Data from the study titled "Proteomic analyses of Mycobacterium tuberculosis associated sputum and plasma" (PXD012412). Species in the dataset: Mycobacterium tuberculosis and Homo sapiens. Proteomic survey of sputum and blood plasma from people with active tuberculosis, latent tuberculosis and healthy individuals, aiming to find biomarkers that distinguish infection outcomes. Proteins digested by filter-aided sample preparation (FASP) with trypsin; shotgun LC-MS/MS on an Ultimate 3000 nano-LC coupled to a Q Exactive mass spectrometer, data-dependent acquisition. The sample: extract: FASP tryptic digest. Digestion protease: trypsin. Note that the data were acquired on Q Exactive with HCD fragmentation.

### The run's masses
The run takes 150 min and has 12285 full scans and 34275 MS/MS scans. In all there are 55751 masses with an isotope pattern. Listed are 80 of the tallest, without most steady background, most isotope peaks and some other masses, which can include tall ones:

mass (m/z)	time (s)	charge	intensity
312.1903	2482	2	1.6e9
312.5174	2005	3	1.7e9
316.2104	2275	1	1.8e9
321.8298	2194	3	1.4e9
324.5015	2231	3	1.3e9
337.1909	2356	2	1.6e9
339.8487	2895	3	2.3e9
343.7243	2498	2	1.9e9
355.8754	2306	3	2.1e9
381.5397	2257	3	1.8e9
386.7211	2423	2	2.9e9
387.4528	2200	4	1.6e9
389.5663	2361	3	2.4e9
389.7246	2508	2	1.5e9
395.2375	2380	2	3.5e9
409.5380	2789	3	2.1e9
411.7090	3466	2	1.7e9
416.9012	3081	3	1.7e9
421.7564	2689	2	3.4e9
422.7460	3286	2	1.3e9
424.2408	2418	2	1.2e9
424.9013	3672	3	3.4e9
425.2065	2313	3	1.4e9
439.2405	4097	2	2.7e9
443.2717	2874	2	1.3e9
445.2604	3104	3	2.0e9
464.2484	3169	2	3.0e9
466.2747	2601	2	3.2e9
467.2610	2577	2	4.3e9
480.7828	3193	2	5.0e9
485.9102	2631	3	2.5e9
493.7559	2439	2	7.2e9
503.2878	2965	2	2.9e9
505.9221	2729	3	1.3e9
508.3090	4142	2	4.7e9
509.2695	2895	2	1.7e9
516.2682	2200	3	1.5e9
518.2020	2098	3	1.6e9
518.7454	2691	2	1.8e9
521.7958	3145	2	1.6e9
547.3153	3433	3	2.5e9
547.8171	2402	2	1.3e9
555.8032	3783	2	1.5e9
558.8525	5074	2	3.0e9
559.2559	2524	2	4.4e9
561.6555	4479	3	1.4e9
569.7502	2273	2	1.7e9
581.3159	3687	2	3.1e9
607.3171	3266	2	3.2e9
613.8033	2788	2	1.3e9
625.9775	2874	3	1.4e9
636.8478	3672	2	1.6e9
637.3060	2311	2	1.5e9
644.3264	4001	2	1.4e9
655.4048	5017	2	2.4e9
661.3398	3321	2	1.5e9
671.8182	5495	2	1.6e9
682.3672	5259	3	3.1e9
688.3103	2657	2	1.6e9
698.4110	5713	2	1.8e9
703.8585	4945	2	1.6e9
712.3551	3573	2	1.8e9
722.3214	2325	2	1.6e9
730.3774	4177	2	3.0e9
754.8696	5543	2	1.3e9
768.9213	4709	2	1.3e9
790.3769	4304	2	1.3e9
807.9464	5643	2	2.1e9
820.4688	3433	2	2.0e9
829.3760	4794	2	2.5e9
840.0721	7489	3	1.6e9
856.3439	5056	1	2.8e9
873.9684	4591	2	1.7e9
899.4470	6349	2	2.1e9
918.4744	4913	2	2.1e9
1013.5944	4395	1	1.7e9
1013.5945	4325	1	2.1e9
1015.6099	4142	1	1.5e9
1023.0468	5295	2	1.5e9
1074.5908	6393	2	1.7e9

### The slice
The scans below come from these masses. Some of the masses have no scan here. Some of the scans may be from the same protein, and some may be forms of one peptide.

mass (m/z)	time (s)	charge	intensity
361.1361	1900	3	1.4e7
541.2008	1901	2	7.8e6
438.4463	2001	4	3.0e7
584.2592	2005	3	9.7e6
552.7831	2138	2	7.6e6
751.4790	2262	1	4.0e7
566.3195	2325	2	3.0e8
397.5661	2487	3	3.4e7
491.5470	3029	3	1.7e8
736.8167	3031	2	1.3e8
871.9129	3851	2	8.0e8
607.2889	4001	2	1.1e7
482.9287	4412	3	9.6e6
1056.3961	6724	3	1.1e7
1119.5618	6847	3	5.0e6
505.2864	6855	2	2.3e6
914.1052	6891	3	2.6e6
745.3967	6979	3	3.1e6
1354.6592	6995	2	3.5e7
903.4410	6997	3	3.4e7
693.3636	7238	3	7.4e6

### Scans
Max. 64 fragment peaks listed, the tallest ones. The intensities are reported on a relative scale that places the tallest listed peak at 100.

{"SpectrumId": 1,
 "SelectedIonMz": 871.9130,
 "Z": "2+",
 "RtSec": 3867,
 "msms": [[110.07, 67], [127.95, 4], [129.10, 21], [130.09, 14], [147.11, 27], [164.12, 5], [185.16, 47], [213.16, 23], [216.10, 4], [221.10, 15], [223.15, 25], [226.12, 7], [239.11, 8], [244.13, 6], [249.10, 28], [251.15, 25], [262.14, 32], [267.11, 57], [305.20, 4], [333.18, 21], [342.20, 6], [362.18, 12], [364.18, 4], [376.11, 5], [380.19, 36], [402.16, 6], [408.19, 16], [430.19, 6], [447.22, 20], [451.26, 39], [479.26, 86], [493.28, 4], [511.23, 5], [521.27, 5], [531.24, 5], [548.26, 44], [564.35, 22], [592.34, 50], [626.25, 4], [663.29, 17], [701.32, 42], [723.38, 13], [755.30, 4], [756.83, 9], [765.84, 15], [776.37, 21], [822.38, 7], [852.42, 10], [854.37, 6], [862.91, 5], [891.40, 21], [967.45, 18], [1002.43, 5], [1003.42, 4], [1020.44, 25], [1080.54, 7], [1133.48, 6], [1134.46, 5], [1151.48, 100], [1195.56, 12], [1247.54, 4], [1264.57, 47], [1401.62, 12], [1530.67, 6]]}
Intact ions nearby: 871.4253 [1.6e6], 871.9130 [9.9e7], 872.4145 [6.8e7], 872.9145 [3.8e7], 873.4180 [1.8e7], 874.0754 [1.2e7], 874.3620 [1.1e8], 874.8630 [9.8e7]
Proposed peptides:
1. VIEHIMEDLDTNADK, probability 99%
Ion assignments: y10 1151.48, b4 479.26, imm(H) 110.07, int. EH 267.11, b5 592.34, a2 185.16, y11 1264.57, y5 548.26, y12++ 701.32, a4 451.26, int. IEH 380.19, y2 262.14, int. EH-H2O 249.10, y1 147.11, int. HI-CO 223.15, y9 1020.44, int. HI 251.15, b2 213.16, a5 564.35, y3 333.18, y1-H2O 129.10, y7 776.37, y8 891.40, y4 447.22, b8 967.45, y6 663.29, y13++ 765.84, y1-NH3 130.09, b6 723.38, b10 1195.56, int. IEH-H2O 362.18, y12 1401.62, b7 852.42, y13-H2O++ 756.83, int. EH-CO 239.11, y14++ 822.38, b9 1080.54, y13 1530.67, int. DTNA 402.16, y4-NH3 430.19, b3 342.20, y2-H2O 244.13, y10-H2O 1133.48, y10-NH3 1134.46, prec-H2O++ 862.91, y5-NH3 531.24, int. MED 376.11, int. EHIM 511.23, y9-H2O 1002.43, int. TN 216.10, int. IEHI 493.28, y9-NH3 1003.42, y11-NH3 1247.54

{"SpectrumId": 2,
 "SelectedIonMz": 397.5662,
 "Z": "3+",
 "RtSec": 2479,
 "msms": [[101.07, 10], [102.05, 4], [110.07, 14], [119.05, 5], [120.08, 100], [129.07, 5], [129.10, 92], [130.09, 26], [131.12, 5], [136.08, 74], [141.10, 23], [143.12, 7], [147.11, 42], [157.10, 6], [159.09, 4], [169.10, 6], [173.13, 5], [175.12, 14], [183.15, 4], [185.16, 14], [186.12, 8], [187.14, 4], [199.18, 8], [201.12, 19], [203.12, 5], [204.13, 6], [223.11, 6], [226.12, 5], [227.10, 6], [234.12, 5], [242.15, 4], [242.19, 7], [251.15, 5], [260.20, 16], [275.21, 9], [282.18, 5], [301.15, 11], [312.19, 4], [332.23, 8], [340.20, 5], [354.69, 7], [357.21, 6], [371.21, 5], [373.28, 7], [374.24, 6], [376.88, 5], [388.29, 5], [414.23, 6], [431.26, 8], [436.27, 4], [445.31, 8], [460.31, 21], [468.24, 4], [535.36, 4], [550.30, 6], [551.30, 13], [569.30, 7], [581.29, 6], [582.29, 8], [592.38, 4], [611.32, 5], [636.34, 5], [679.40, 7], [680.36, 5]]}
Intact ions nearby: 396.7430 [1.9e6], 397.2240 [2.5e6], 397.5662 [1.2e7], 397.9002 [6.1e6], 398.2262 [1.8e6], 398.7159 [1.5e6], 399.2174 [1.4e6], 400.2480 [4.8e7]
Proposed peptides:
1. K(+57.02)DLQNFLKK, probability 45%
2. KDLQNFLK(+57.02)K, probability 15%
3. (+57.02)-KDLQNFLKK, probability 10%
The site of the modification is ambiguous.
Ion assignments, taking the likeliest candidate: imm(F) 120.08, y1-H2O 129.10, y1 147.11, y1-NH3 130.09, b2 301.15, imm(Q) 101.07, y2 275.21, b3 414.23, y3 388.29, y4 535.36

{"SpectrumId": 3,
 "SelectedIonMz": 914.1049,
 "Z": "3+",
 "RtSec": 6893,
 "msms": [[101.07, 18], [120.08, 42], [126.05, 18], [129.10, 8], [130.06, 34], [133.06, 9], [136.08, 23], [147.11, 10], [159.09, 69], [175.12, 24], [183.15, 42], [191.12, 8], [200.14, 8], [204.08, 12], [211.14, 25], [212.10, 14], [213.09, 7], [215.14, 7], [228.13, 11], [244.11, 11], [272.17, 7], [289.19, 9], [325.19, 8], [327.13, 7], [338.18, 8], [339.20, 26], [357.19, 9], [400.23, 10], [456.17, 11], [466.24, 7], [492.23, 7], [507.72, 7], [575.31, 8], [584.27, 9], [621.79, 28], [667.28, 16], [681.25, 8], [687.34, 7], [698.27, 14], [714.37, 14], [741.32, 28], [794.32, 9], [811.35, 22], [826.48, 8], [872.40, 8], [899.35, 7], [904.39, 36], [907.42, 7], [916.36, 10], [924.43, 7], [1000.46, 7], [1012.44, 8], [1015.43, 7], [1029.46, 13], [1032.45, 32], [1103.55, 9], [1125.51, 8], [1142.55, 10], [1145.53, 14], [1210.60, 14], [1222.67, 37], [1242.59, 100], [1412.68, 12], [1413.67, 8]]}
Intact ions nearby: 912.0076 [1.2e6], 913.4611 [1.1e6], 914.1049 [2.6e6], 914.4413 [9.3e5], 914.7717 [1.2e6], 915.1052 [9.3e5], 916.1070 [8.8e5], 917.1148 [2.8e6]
Proposed peptides:
1. FAPDNEQNILWGLPLQYGW(+31.99)QYR, probability 90%
Ion assignments: y9 1242.59, imm(W) 159.09, imm(F) 120.08, int. LP-CO 183.15, y6 904.39, y7 1032.45, y5 741.32, y9++ 621.79, int. PLQ 339.20, int. LP 211.14, y1 175.12, imm(Y) 136.08, imm(Q) 101.07, y4-NH3 667.28, y8 1145.53, int. PDNEQN 698.27, b9 1029.46, y11 1412.68, int. NI 228.13, int. PDNE 456.17, b8 916.36, b10 1142.55, a2 191.12, int. NI-CO 200.14, b9-NH3 1012.44, y2 338.18, b10-NH3 1125.51, y3 466.24, b8-NH3 899.35, int. PDN 327.13, y7-NH3 1015.43, int. PD 213.09

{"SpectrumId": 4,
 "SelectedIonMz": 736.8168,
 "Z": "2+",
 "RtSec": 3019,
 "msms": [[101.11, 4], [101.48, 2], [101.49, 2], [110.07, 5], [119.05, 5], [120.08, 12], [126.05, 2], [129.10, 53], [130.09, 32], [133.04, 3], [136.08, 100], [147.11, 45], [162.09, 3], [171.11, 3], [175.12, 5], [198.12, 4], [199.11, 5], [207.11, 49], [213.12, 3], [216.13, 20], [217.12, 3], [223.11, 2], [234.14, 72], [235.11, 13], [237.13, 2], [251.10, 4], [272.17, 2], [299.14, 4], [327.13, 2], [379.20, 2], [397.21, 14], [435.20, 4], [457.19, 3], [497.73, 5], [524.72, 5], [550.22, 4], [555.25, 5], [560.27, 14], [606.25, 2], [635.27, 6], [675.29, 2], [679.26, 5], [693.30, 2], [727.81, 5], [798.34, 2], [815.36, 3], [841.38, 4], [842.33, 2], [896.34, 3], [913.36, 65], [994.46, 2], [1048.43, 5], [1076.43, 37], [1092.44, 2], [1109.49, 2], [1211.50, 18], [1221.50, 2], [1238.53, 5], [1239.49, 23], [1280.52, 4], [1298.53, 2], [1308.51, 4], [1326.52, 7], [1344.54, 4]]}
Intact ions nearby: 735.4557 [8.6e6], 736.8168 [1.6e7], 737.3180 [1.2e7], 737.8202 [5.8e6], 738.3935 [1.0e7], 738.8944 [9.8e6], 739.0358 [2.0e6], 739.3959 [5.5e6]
Proposed peptides:
1. SFEDRYDYYSK, probability 99%
Ion assignments: imm(Y) 136.08, y2 234.14, b7 913.36, y1-H2O 129.10, a2 207.11, y1 147.11, b8 1076.43, y1-NH3 130.09, b9 1239.49, y2-H2O 216.13, a9 1211.50, y4 560.27, y3 397.21, b2 235.11, imm(F) 120.08, b10 1326.52, b5 635.27, y7++ 497.73, prec-H2O++ 727.81, y9 1238.53, y8++ 555.25, a8 1048.43, int. DRY 435.20, imm(K) 101.11, int. DRYD 550.22, b10-H2O 1308.51, int. YS 251.10, int. YY-CO 299.14, y2-NH3 217.12, b7++ 457.19, b7-NH3 896.34, y7 994.46, b6 798.34, int. YS-CO 223.11, y3-H2O 379.20, y8 1109.49, y5 675.29, int. YY 327.13, y10++ 693.30, a10 1298.53

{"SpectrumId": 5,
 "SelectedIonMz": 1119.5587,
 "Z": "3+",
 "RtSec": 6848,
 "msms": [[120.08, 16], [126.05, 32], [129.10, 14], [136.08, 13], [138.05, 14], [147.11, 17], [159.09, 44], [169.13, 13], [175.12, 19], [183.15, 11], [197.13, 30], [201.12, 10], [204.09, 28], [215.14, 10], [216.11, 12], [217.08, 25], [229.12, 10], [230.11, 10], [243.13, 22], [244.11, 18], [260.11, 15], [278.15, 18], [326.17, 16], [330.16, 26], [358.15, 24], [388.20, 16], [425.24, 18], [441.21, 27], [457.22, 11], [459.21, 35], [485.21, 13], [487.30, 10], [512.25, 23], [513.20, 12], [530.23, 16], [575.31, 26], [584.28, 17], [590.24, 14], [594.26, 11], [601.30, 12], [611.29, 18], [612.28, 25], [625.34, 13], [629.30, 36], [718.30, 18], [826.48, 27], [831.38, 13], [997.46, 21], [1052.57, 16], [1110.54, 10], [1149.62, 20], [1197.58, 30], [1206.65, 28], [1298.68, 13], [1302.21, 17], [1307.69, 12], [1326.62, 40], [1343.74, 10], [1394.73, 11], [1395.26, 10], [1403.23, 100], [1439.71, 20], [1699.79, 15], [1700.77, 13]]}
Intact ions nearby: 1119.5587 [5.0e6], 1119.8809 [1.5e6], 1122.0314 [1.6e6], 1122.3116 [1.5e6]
Proposed peptides:
1. RVLDELTLTRTDLEMQ(+0.98)IESLNEELAYMK as its M+2 isotope, probability 70%
2. RVLDELTLTRTDLEMQIESLNEELAYMK as its M+3 isotope, probability 20%
The extra dalton could be deamidation or an isotope peak.
Ion assignments, taking the likeliest candidate: y11 1326.62, int. DELT 459.21, y10 1197.58, y3 441.21, int. TDL 330.16, y4 512.25, y8 997.46, y12 1439.71, y2 278.15, y1 147.11, b2-NH3++ 120.08, y14 1699.79, y1-H2O 129.10, y5 625.34, imm(Y) 136.08, y9 1110.54

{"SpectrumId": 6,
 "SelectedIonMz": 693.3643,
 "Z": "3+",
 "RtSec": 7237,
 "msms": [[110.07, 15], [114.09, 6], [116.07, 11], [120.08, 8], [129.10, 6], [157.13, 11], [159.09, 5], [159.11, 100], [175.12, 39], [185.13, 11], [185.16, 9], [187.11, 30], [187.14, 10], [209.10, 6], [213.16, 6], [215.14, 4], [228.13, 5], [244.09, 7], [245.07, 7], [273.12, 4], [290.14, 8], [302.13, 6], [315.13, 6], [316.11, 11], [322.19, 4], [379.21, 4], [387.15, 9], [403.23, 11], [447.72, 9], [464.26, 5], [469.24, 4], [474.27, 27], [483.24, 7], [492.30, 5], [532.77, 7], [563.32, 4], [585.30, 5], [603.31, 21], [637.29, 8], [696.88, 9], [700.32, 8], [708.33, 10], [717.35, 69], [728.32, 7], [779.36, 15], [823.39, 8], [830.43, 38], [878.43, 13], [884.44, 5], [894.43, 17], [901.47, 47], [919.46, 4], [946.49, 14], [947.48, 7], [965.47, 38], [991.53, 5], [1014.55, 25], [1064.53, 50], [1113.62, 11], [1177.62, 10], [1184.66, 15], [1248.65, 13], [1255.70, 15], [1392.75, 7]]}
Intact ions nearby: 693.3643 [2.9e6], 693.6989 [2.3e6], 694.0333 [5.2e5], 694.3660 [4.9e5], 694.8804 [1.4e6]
Proposed peptides:
1. SVDEAALHAAVIAINEAIDR, probability 99%
Ion assignments: a2 159.11, y6 717.35, b11 1064.53, y8 901.47, y1 175.12, b10 965.47, y7 830.43, b2 187.11, y4 474.27, y9 1014.55, y5 603.31, b9 894.43, y12 1255.70, imm(H) 110.07, y11 1184.66, y18++ 946.49, b13 1248.65, int. AL-CO 157.13, int. AL 185.13, int. DEA 316.11, y3 403.23, y10 1113.62, b12 1177.62, b9++ 447.72, y13++ 696.88, int. VI-CO 185.16, int. DEAA 387.15, y6-NH3 700.32, b8 823.39, y2 290.14, int. DE 245.07, b10++ 483.24, int. NE 244.09, y13 1392.75, b11++ 532.77, b3 302.13, int. NEA 315.13, int. VI 213.16, int. HA 209.10, y8-NH3 884.44, int. IN 228.13, y5-H2O 585.30, y2-NH3 273.12, int. ALH 322.19, int. HAAV 379.21

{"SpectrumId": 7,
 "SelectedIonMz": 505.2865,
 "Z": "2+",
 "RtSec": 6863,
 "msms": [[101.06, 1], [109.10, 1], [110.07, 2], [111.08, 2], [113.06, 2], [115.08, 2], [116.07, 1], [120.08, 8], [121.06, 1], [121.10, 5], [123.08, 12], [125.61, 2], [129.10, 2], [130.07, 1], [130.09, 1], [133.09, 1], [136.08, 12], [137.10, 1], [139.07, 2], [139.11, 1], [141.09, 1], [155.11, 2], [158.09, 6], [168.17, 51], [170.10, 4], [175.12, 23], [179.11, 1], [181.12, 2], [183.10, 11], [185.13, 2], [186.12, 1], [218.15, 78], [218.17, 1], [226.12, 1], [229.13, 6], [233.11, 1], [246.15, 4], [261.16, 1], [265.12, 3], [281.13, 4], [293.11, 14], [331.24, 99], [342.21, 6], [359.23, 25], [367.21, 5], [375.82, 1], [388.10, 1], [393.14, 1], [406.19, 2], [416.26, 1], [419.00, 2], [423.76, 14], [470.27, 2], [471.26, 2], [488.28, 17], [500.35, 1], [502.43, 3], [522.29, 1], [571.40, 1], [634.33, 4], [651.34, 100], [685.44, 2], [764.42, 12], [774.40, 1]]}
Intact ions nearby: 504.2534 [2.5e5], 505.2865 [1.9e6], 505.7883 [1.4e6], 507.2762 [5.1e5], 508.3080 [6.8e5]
Proposed peptides:
1. DPLVPEIAR, probability 75%
Ion assignments: b6 651.34, y3 359.23, y1 175.12, y4 488.28, b7 764.42, y1-NH3 158.09, y3-NH3 342.21, y2-NH3 229.13, y2 246.15, y4-H2O 470.27, y4-NH3 471.26, b5 522.29

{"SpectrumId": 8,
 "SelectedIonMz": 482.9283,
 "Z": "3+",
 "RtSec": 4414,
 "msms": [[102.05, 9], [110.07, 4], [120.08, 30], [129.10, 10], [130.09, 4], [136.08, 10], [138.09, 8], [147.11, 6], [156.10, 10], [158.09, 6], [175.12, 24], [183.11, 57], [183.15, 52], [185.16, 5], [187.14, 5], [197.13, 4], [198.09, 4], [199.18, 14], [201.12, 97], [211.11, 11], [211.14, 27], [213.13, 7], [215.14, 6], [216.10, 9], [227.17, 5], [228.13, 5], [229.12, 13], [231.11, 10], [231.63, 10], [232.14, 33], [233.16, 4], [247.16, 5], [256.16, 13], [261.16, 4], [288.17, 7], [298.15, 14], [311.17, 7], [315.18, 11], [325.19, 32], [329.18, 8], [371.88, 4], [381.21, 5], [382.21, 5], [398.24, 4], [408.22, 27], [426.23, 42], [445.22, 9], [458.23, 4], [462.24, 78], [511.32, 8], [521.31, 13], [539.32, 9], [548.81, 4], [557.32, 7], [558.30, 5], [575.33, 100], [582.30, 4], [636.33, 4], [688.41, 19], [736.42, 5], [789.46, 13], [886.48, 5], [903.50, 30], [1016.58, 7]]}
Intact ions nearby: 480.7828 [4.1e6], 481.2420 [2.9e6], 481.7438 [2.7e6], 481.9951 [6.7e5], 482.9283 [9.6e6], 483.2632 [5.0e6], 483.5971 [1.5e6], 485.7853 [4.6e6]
Proposed peptides:
1. AAYRIGQVQDIGR, probability 70%
Ion assignments: b5 575.33, b4 462.24, y2 232.14, y7++ 408.22, y1 175.12, b4++ 231.63, imm(Y) 136.08, b4-NH3 445.22, b5-H2O 557.32, b5++ 288.17, y1-NH3 158.09, b5-NH3 558.30, int. IGQV 398.24

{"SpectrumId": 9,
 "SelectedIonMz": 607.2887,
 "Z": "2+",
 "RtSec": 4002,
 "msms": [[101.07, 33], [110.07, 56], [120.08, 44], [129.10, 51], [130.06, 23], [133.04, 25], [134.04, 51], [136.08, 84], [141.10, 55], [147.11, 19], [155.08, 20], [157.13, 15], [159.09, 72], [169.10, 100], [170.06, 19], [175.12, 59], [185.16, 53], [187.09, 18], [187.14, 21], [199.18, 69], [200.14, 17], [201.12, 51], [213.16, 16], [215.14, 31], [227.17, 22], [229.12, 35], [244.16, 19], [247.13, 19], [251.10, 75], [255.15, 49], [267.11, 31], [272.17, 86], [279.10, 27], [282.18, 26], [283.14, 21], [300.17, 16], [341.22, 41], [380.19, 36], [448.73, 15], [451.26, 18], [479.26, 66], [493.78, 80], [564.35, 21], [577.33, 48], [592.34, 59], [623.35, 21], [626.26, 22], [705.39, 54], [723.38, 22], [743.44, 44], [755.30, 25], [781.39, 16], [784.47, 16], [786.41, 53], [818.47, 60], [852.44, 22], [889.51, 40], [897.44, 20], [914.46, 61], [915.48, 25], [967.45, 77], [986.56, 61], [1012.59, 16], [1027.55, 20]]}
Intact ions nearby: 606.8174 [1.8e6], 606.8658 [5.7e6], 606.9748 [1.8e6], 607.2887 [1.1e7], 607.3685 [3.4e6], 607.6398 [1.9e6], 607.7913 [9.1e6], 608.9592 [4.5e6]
Against scan 1, this peptide measures about 529.25 Da lighter. Shared peaks include scan 1's b2, b4, b5, b6 and b8. Shifted by that mass: scan 1's y6 to 134.04 (y1 here), y7 to 247.13 (y2 here).
Proposed peptides:
1. VIEHIMEDLD, probability 99%
Ion assignments: b8 967.45, b4 479.26, b5 592.34, imm(H) 110.07, a2 185.16, y1 134.04, int. IEH 380.19, y2-H2O 229.12, b6 723.38, a5 564.35, y2 247.13, a4 451.26, b2 213.16

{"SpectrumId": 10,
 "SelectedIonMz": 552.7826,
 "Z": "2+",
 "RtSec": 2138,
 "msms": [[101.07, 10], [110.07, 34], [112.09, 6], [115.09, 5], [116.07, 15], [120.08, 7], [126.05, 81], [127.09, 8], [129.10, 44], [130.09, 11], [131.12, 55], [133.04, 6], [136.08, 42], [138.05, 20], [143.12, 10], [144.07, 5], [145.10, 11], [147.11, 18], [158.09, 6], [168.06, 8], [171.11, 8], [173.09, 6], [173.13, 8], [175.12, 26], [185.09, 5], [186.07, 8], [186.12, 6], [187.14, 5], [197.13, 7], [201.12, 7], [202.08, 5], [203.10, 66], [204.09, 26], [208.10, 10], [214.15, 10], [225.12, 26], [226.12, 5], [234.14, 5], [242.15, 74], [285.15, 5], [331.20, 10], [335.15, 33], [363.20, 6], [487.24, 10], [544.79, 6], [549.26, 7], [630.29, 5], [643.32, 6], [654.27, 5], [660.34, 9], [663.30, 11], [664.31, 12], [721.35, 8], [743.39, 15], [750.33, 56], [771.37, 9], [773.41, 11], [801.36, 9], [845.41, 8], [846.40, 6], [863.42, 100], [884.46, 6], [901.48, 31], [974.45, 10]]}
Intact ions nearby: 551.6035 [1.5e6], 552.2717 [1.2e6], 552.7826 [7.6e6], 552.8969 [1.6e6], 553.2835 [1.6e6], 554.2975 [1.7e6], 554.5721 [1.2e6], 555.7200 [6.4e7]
Proposed peptides:
1. LQLSNGN(+203.08)R, probability 80%
2. LQLSN(+203.08)GNR, probability 5%
The site of the modification is ambiguous.
Ion assignments, taking the likeliest candidate: y6 863.42, b2 242.15, y5 750.33, b2-NH3 225.12, y1 175.12, y4 663.30, y7-NH3 974.45, a2 214.15, y7-H2O++ 487.24, imm(Q) 101.07, y6-H2O 845.41, y3 549.26, y6-NH3 846.40, imm(R-NH3) 112.09, y1-NH3 158.09

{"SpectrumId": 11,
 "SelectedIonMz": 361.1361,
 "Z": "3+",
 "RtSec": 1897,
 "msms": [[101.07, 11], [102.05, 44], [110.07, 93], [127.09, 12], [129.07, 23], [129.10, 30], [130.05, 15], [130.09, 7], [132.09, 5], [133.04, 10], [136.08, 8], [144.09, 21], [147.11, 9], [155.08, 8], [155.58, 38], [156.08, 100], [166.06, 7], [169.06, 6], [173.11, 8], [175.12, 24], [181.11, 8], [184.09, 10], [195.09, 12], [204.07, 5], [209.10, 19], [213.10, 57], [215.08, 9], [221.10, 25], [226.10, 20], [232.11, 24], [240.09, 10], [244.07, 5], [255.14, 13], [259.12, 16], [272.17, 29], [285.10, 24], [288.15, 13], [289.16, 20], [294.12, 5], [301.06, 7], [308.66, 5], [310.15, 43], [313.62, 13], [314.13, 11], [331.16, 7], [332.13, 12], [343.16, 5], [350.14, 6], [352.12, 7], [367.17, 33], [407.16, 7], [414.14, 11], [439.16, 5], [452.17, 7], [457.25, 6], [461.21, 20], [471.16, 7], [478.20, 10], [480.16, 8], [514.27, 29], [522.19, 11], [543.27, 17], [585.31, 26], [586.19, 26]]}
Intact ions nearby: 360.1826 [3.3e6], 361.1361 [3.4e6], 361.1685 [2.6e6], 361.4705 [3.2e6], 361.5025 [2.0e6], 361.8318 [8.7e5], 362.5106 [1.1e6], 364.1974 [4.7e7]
Proposed peptides:
1. M(+15.99)HEGDEGPGH, probability 98%
Ion assignments: y1 156.08, imm(H) 110.07, y2 213.10, imm(E) 102.05, y3 310.15, y3++ 155.58, y4 367.17, b5 586.19, b2-CH4SO 221.10, b2 285.10, y2-H2O 195.09, b5-CH4SO 522.19, b3 414.14, y4++ 184.09, y5-H2O 478.20, b4 471.16, b4-CH4SO 407.16, b3-CH4SO 350.14, int. HEGD 439.16

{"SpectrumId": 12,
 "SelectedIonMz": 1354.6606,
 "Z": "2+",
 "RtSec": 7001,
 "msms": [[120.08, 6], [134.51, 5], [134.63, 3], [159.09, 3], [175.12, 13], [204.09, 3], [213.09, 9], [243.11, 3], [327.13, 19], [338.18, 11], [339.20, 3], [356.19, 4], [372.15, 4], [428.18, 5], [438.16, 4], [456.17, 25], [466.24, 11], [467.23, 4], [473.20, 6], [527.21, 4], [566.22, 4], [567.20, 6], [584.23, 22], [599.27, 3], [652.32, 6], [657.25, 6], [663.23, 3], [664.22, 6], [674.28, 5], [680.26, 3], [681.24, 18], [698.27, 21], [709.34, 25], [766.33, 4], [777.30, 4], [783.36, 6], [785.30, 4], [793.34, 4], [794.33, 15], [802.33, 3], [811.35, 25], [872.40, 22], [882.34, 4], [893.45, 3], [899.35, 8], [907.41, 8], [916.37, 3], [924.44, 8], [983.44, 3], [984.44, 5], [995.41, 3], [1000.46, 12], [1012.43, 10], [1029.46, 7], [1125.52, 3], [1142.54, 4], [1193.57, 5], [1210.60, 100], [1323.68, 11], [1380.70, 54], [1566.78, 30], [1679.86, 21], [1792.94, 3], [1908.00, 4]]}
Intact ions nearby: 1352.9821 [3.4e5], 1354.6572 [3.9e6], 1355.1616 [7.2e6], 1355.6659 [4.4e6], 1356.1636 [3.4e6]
Relative to scan 3, the neutral mass is about 31.99 Da lighter. Recurring here: scan 3's b8, b9, b10, y1, y2 and y3. Moved by the same mass: that scan's y5 to 709.34, y6 to 872.40, y7 to 1000.46, y9 to 1210.60, y11 to 1380.70.
Proposed peptides:
1. FAPDNEQNILWGLPLQYGWQYR, probability 99%
Ion assignments: y9 1210.60, y11 1380.70, y12 1566.78, int. PDNE 456.17, y5 709.34, y6 872.40, int. PDNEQ 584.23, y13 1679.86, int. PDNEQN 698.27, int. PDN 327.13, y1 175.12, y7 1000.46, y2 338.18, y10 1323.68, y3 466.24, b9-NH3 1012.43, int. PD 213.09, b8-NH3 899.35, b9 1029.46, b6-NH3 657.25, y4 652.32, imm(F) 120.08, y9-NH3 1193.57, b6 674.28, b10 1142.54, int. QNI 356.19, int. NEQ 372.15, b10-NH3 1125.52, b8 916.37, y14 1792.94, imm(W) 159.09, b7 802.33, int. QN 243.11, y7-NH3 983.44

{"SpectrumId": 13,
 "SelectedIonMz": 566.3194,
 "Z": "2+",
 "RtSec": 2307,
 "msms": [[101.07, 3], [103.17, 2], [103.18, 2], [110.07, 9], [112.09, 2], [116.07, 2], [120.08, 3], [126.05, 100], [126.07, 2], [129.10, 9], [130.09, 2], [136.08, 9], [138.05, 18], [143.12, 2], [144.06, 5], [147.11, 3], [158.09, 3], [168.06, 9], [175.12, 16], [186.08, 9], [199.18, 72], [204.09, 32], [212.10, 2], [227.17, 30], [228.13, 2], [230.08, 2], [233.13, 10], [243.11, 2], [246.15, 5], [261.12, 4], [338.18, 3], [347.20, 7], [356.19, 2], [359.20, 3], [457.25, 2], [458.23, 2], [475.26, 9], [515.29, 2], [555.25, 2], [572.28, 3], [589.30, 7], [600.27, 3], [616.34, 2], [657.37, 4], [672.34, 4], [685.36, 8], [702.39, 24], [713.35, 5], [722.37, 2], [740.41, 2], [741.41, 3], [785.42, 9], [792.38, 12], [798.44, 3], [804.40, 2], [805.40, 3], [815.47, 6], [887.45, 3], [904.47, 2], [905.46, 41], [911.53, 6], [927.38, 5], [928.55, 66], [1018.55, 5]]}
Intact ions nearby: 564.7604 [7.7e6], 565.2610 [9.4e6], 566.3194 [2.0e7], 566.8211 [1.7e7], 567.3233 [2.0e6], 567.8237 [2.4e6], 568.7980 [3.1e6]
Proposed peptides:
1. IILN(+203.08)QTAR, probability 70%
Ion assignments: a2 199.18, y6 905.46, b2 227.17, y1 175.12, y5 792.38, y4 475.26, y3 347.20, y2 246.15, y7 1018.55, y1-NH3 158.09, y6-H2O 887.45, imm(Q) 101.07, y4-NH3 458.23, imm(R-NH3) 112.09, y4-H2O 457.25

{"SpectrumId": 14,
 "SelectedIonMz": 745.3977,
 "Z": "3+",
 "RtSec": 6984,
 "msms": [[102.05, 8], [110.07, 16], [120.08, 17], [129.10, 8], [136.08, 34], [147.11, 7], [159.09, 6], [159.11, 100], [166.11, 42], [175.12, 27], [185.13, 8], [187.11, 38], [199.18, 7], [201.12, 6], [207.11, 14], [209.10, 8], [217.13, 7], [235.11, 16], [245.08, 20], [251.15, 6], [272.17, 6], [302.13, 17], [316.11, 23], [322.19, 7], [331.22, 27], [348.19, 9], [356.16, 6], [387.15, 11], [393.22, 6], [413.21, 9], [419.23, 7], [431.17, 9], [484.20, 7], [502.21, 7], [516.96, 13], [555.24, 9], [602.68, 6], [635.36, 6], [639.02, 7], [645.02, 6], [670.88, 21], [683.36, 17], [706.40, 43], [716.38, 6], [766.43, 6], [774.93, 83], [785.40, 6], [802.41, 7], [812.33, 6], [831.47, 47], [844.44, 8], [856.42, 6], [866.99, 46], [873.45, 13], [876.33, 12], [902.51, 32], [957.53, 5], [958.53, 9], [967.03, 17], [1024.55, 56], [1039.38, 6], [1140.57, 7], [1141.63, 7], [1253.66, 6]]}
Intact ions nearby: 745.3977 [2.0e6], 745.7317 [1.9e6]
Against scan 6, the neutral mass is about 156.10 Da heavier. Shared peaks include that scan's b2, b3 and y1. Moved by the same mass, divided by the ion's charge: scan 6's y6 to 873.45 (y7 here), y13++ to 774.93 (y14++ here), y18++ to 1024.55 (y19++ here).
Proposed peptides:
1. SVDEAALHAAVIAINEAIDRR, probability 99%
Ion assignments: a2 159.11, y14++ 774.93, y19++ 1024.55, y15++ 831.47, y16++ 866.99, y13++ 706.40, y2++ 166.11, b2 187.11, y17++ 902.51, y2 331.22, y1 175.12, int. DEA 316.11, y12++ 670.88, int. DE 245.08, y19+++ 683.36, b3 302.13, y18++ 967.03, imm(H) 110.07, y7 873.45, int. DEAA 387.15, b4 431.17, b6-H2O 555.24, int. AL 185.13, int. HA 209.10, imm(E) 102.05, b5-H2O 484.20, int. ALH 322.19, b5 502.21, int. LH 251.15, y11++ 635.36, y18+++ 645.02, int. AALH 393.22, y7-NH3 856.42

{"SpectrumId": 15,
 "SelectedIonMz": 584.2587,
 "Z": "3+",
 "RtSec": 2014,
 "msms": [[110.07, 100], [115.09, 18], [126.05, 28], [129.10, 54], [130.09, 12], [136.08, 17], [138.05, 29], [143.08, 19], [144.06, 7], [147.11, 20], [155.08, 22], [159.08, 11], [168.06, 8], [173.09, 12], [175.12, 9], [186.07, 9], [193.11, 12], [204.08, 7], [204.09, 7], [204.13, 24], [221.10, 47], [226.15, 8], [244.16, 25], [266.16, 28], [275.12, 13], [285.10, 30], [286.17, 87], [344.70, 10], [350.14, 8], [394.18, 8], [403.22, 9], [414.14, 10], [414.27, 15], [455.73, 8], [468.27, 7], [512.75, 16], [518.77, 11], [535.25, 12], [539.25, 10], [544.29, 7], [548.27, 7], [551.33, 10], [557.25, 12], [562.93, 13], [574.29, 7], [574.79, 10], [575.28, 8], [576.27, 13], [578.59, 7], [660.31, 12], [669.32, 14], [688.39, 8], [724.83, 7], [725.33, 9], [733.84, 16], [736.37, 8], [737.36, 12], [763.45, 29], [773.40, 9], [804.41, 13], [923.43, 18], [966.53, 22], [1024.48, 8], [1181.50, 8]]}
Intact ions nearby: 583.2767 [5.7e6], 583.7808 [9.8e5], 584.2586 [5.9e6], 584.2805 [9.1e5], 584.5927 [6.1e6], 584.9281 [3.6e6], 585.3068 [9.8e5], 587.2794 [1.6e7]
Relative to scan 11, the neutral mass is about 669.37 Da heavier. Recurring here: that scan's b2 and b3. Moved by the same mass, divided by the ion's charge: that scan's y4++ to 518.77 (y10++ here).
Proposed peptides:
1. M(+15.99)HEGDEGPGHHHKPGL, probability 90%
Ion assignments: imm(H) 110.07, y3 286.17, b2-CH4SO 221.10, b2 285.10, y14++ 733.84, y4 414.27, y13++ 669.32, prec-CH4SO+++ 562.93, y15+++ 535.25, y13-H2O++ 660.31, y10++ 518.77, y11-NH3++ 574.79, y6++ 344.70, b3 414.14, y5 551.33, int. HHK 403.22, y14-NH3++ 725.33, b3-CH4SO 350.14, y6 688.39, y14-H2O++ 724.83, y11-H2O++ 574.29

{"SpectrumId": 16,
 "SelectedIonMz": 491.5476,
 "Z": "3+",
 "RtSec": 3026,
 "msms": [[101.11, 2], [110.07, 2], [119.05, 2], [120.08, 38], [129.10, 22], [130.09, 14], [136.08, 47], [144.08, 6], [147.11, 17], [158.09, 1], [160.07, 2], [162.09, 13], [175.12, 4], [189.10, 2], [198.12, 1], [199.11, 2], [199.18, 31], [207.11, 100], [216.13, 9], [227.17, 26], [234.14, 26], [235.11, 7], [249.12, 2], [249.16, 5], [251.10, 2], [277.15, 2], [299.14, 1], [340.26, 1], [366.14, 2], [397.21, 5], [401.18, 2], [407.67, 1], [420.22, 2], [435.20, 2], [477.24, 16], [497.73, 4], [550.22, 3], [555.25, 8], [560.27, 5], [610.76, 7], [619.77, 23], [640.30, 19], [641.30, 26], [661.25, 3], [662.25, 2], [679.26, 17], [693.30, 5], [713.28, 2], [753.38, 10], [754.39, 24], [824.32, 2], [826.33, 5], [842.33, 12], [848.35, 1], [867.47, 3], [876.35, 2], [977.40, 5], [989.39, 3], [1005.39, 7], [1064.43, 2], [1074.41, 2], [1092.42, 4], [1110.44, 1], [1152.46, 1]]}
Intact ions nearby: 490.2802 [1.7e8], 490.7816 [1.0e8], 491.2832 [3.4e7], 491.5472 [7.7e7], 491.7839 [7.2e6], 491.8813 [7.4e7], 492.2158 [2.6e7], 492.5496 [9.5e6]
The same neutral mass as scan 4, at another charge and at about the same time. Shared peaks include that scan's b2, y1, y2, y3, y4, y7++, y8++ and y10++.
Proposed peptides:
1. SFEDRYDYYSK, probability 99%
Ion assignments: a2 207.11, imm(Y) 136.08, imm(F) 120.08, y2 234.14, y9++ 619.77, y1-H2O 129.10, y1 147.11, y1-NH3 130.09, y2-H2O 216.13, y8++ 555.25, b2 235.11, y9-H2O++ 610.76, y4 560.27, y3 397.21, y10++ 693.30, y7++ 497.73, int. DRYD 550.22, y3++ 199.11, int. EDR 401.18, int. DRY 435.20, int. YS 251.10, imm(K) 101.11
Apparently also in the isolation window: LLIYGASSR [z=2] - y1 175.12, b2 227.17, b3 340.26, y4 420.22, y5 477.24, y6 640.30, y7 753.38

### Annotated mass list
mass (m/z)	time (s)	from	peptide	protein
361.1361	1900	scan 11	M(+15.99)HEGDEGPGH	S100A9
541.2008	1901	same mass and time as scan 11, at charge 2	M(+15.99)HEGDEGPGH	S100A9
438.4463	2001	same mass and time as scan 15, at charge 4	M(+15.99)HEGDEGPGHHHKPGL	S100A9
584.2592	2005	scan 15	M(+15.99)HEGDEGPGHHHKPGL	S100A9
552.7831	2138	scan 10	LQLSNGN(+203.08)R (site uncertain)	CEACAM5 (or a close relative)
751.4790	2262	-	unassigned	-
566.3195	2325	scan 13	IILN(+203.08)QTAR (uncertain)	LEG1, if the peptide is right
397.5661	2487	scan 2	K(+57.02)DLQNFLKK (only a guess)	S100A9, if the peptide is right
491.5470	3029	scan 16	SFEDRYDYYSK	LEG1
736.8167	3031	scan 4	SFEDRYDYYSK	LEG1
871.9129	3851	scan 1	VIEHIMEDLDTNADK	S100A9
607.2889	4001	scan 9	VIEHIMEDLD	S100A9
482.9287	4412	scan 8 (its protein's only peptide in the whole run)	AAYRIGQVQDIGR (uncertain)	oxc, if the peptide is right (rests on one peptide)
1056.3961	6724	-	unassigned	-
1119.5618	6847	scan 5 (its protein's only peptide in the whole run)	RVLDELTLTRTDLEMQ(+0.98)IESLNEELAYMK as its M+2 isotope (uncertain)	KRT12 (or a close relative), a contaminant (rests on one peptide)
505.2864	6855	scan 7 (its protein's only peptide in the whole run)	DPLVPEIAR (uncertain)	UBE2D2 (or a close relative), if the peptide is right (rests on one peptide)
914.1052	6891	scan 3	FAPDNEQNILWGLPLQYGW(+31.99)QYR	LEG1
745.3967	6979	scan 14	SVDEAALHAAVIAINEAIDRR	IQGAP1
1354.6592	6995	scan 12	FAPDNEQNILWGLPLQYGWQYR	LEG1
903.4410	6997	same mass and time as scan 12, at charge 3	FAPDNEQNILWGLPLQYGWQYR	LEG1
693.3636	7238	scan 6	SVDEAALHAAVIAINEAIDR	IQGAP1

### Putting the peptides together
- Scans 1, 9, 11 and 15: 4 peptides of Protein S100-A9 (S100A9, P06702). These scans cover residues 58-72 and 94-109 of its 114 residues. Scan 2 may belong here too.
- Scans 3, 4, 12 and 16: 2 peptides of Protein LEG1 homolog (LEG1, Q6P5S2). These scans cover residues 78-99 and 221-231 of its 330 residues. Scan 13 may belong here too.
- Scans 6 and 14: 2 peptides of Ras GTPase-activating-like protein IQGAP1 (IQGAP1, P46940). These scans cover residues 211-231 of its 1657 residues.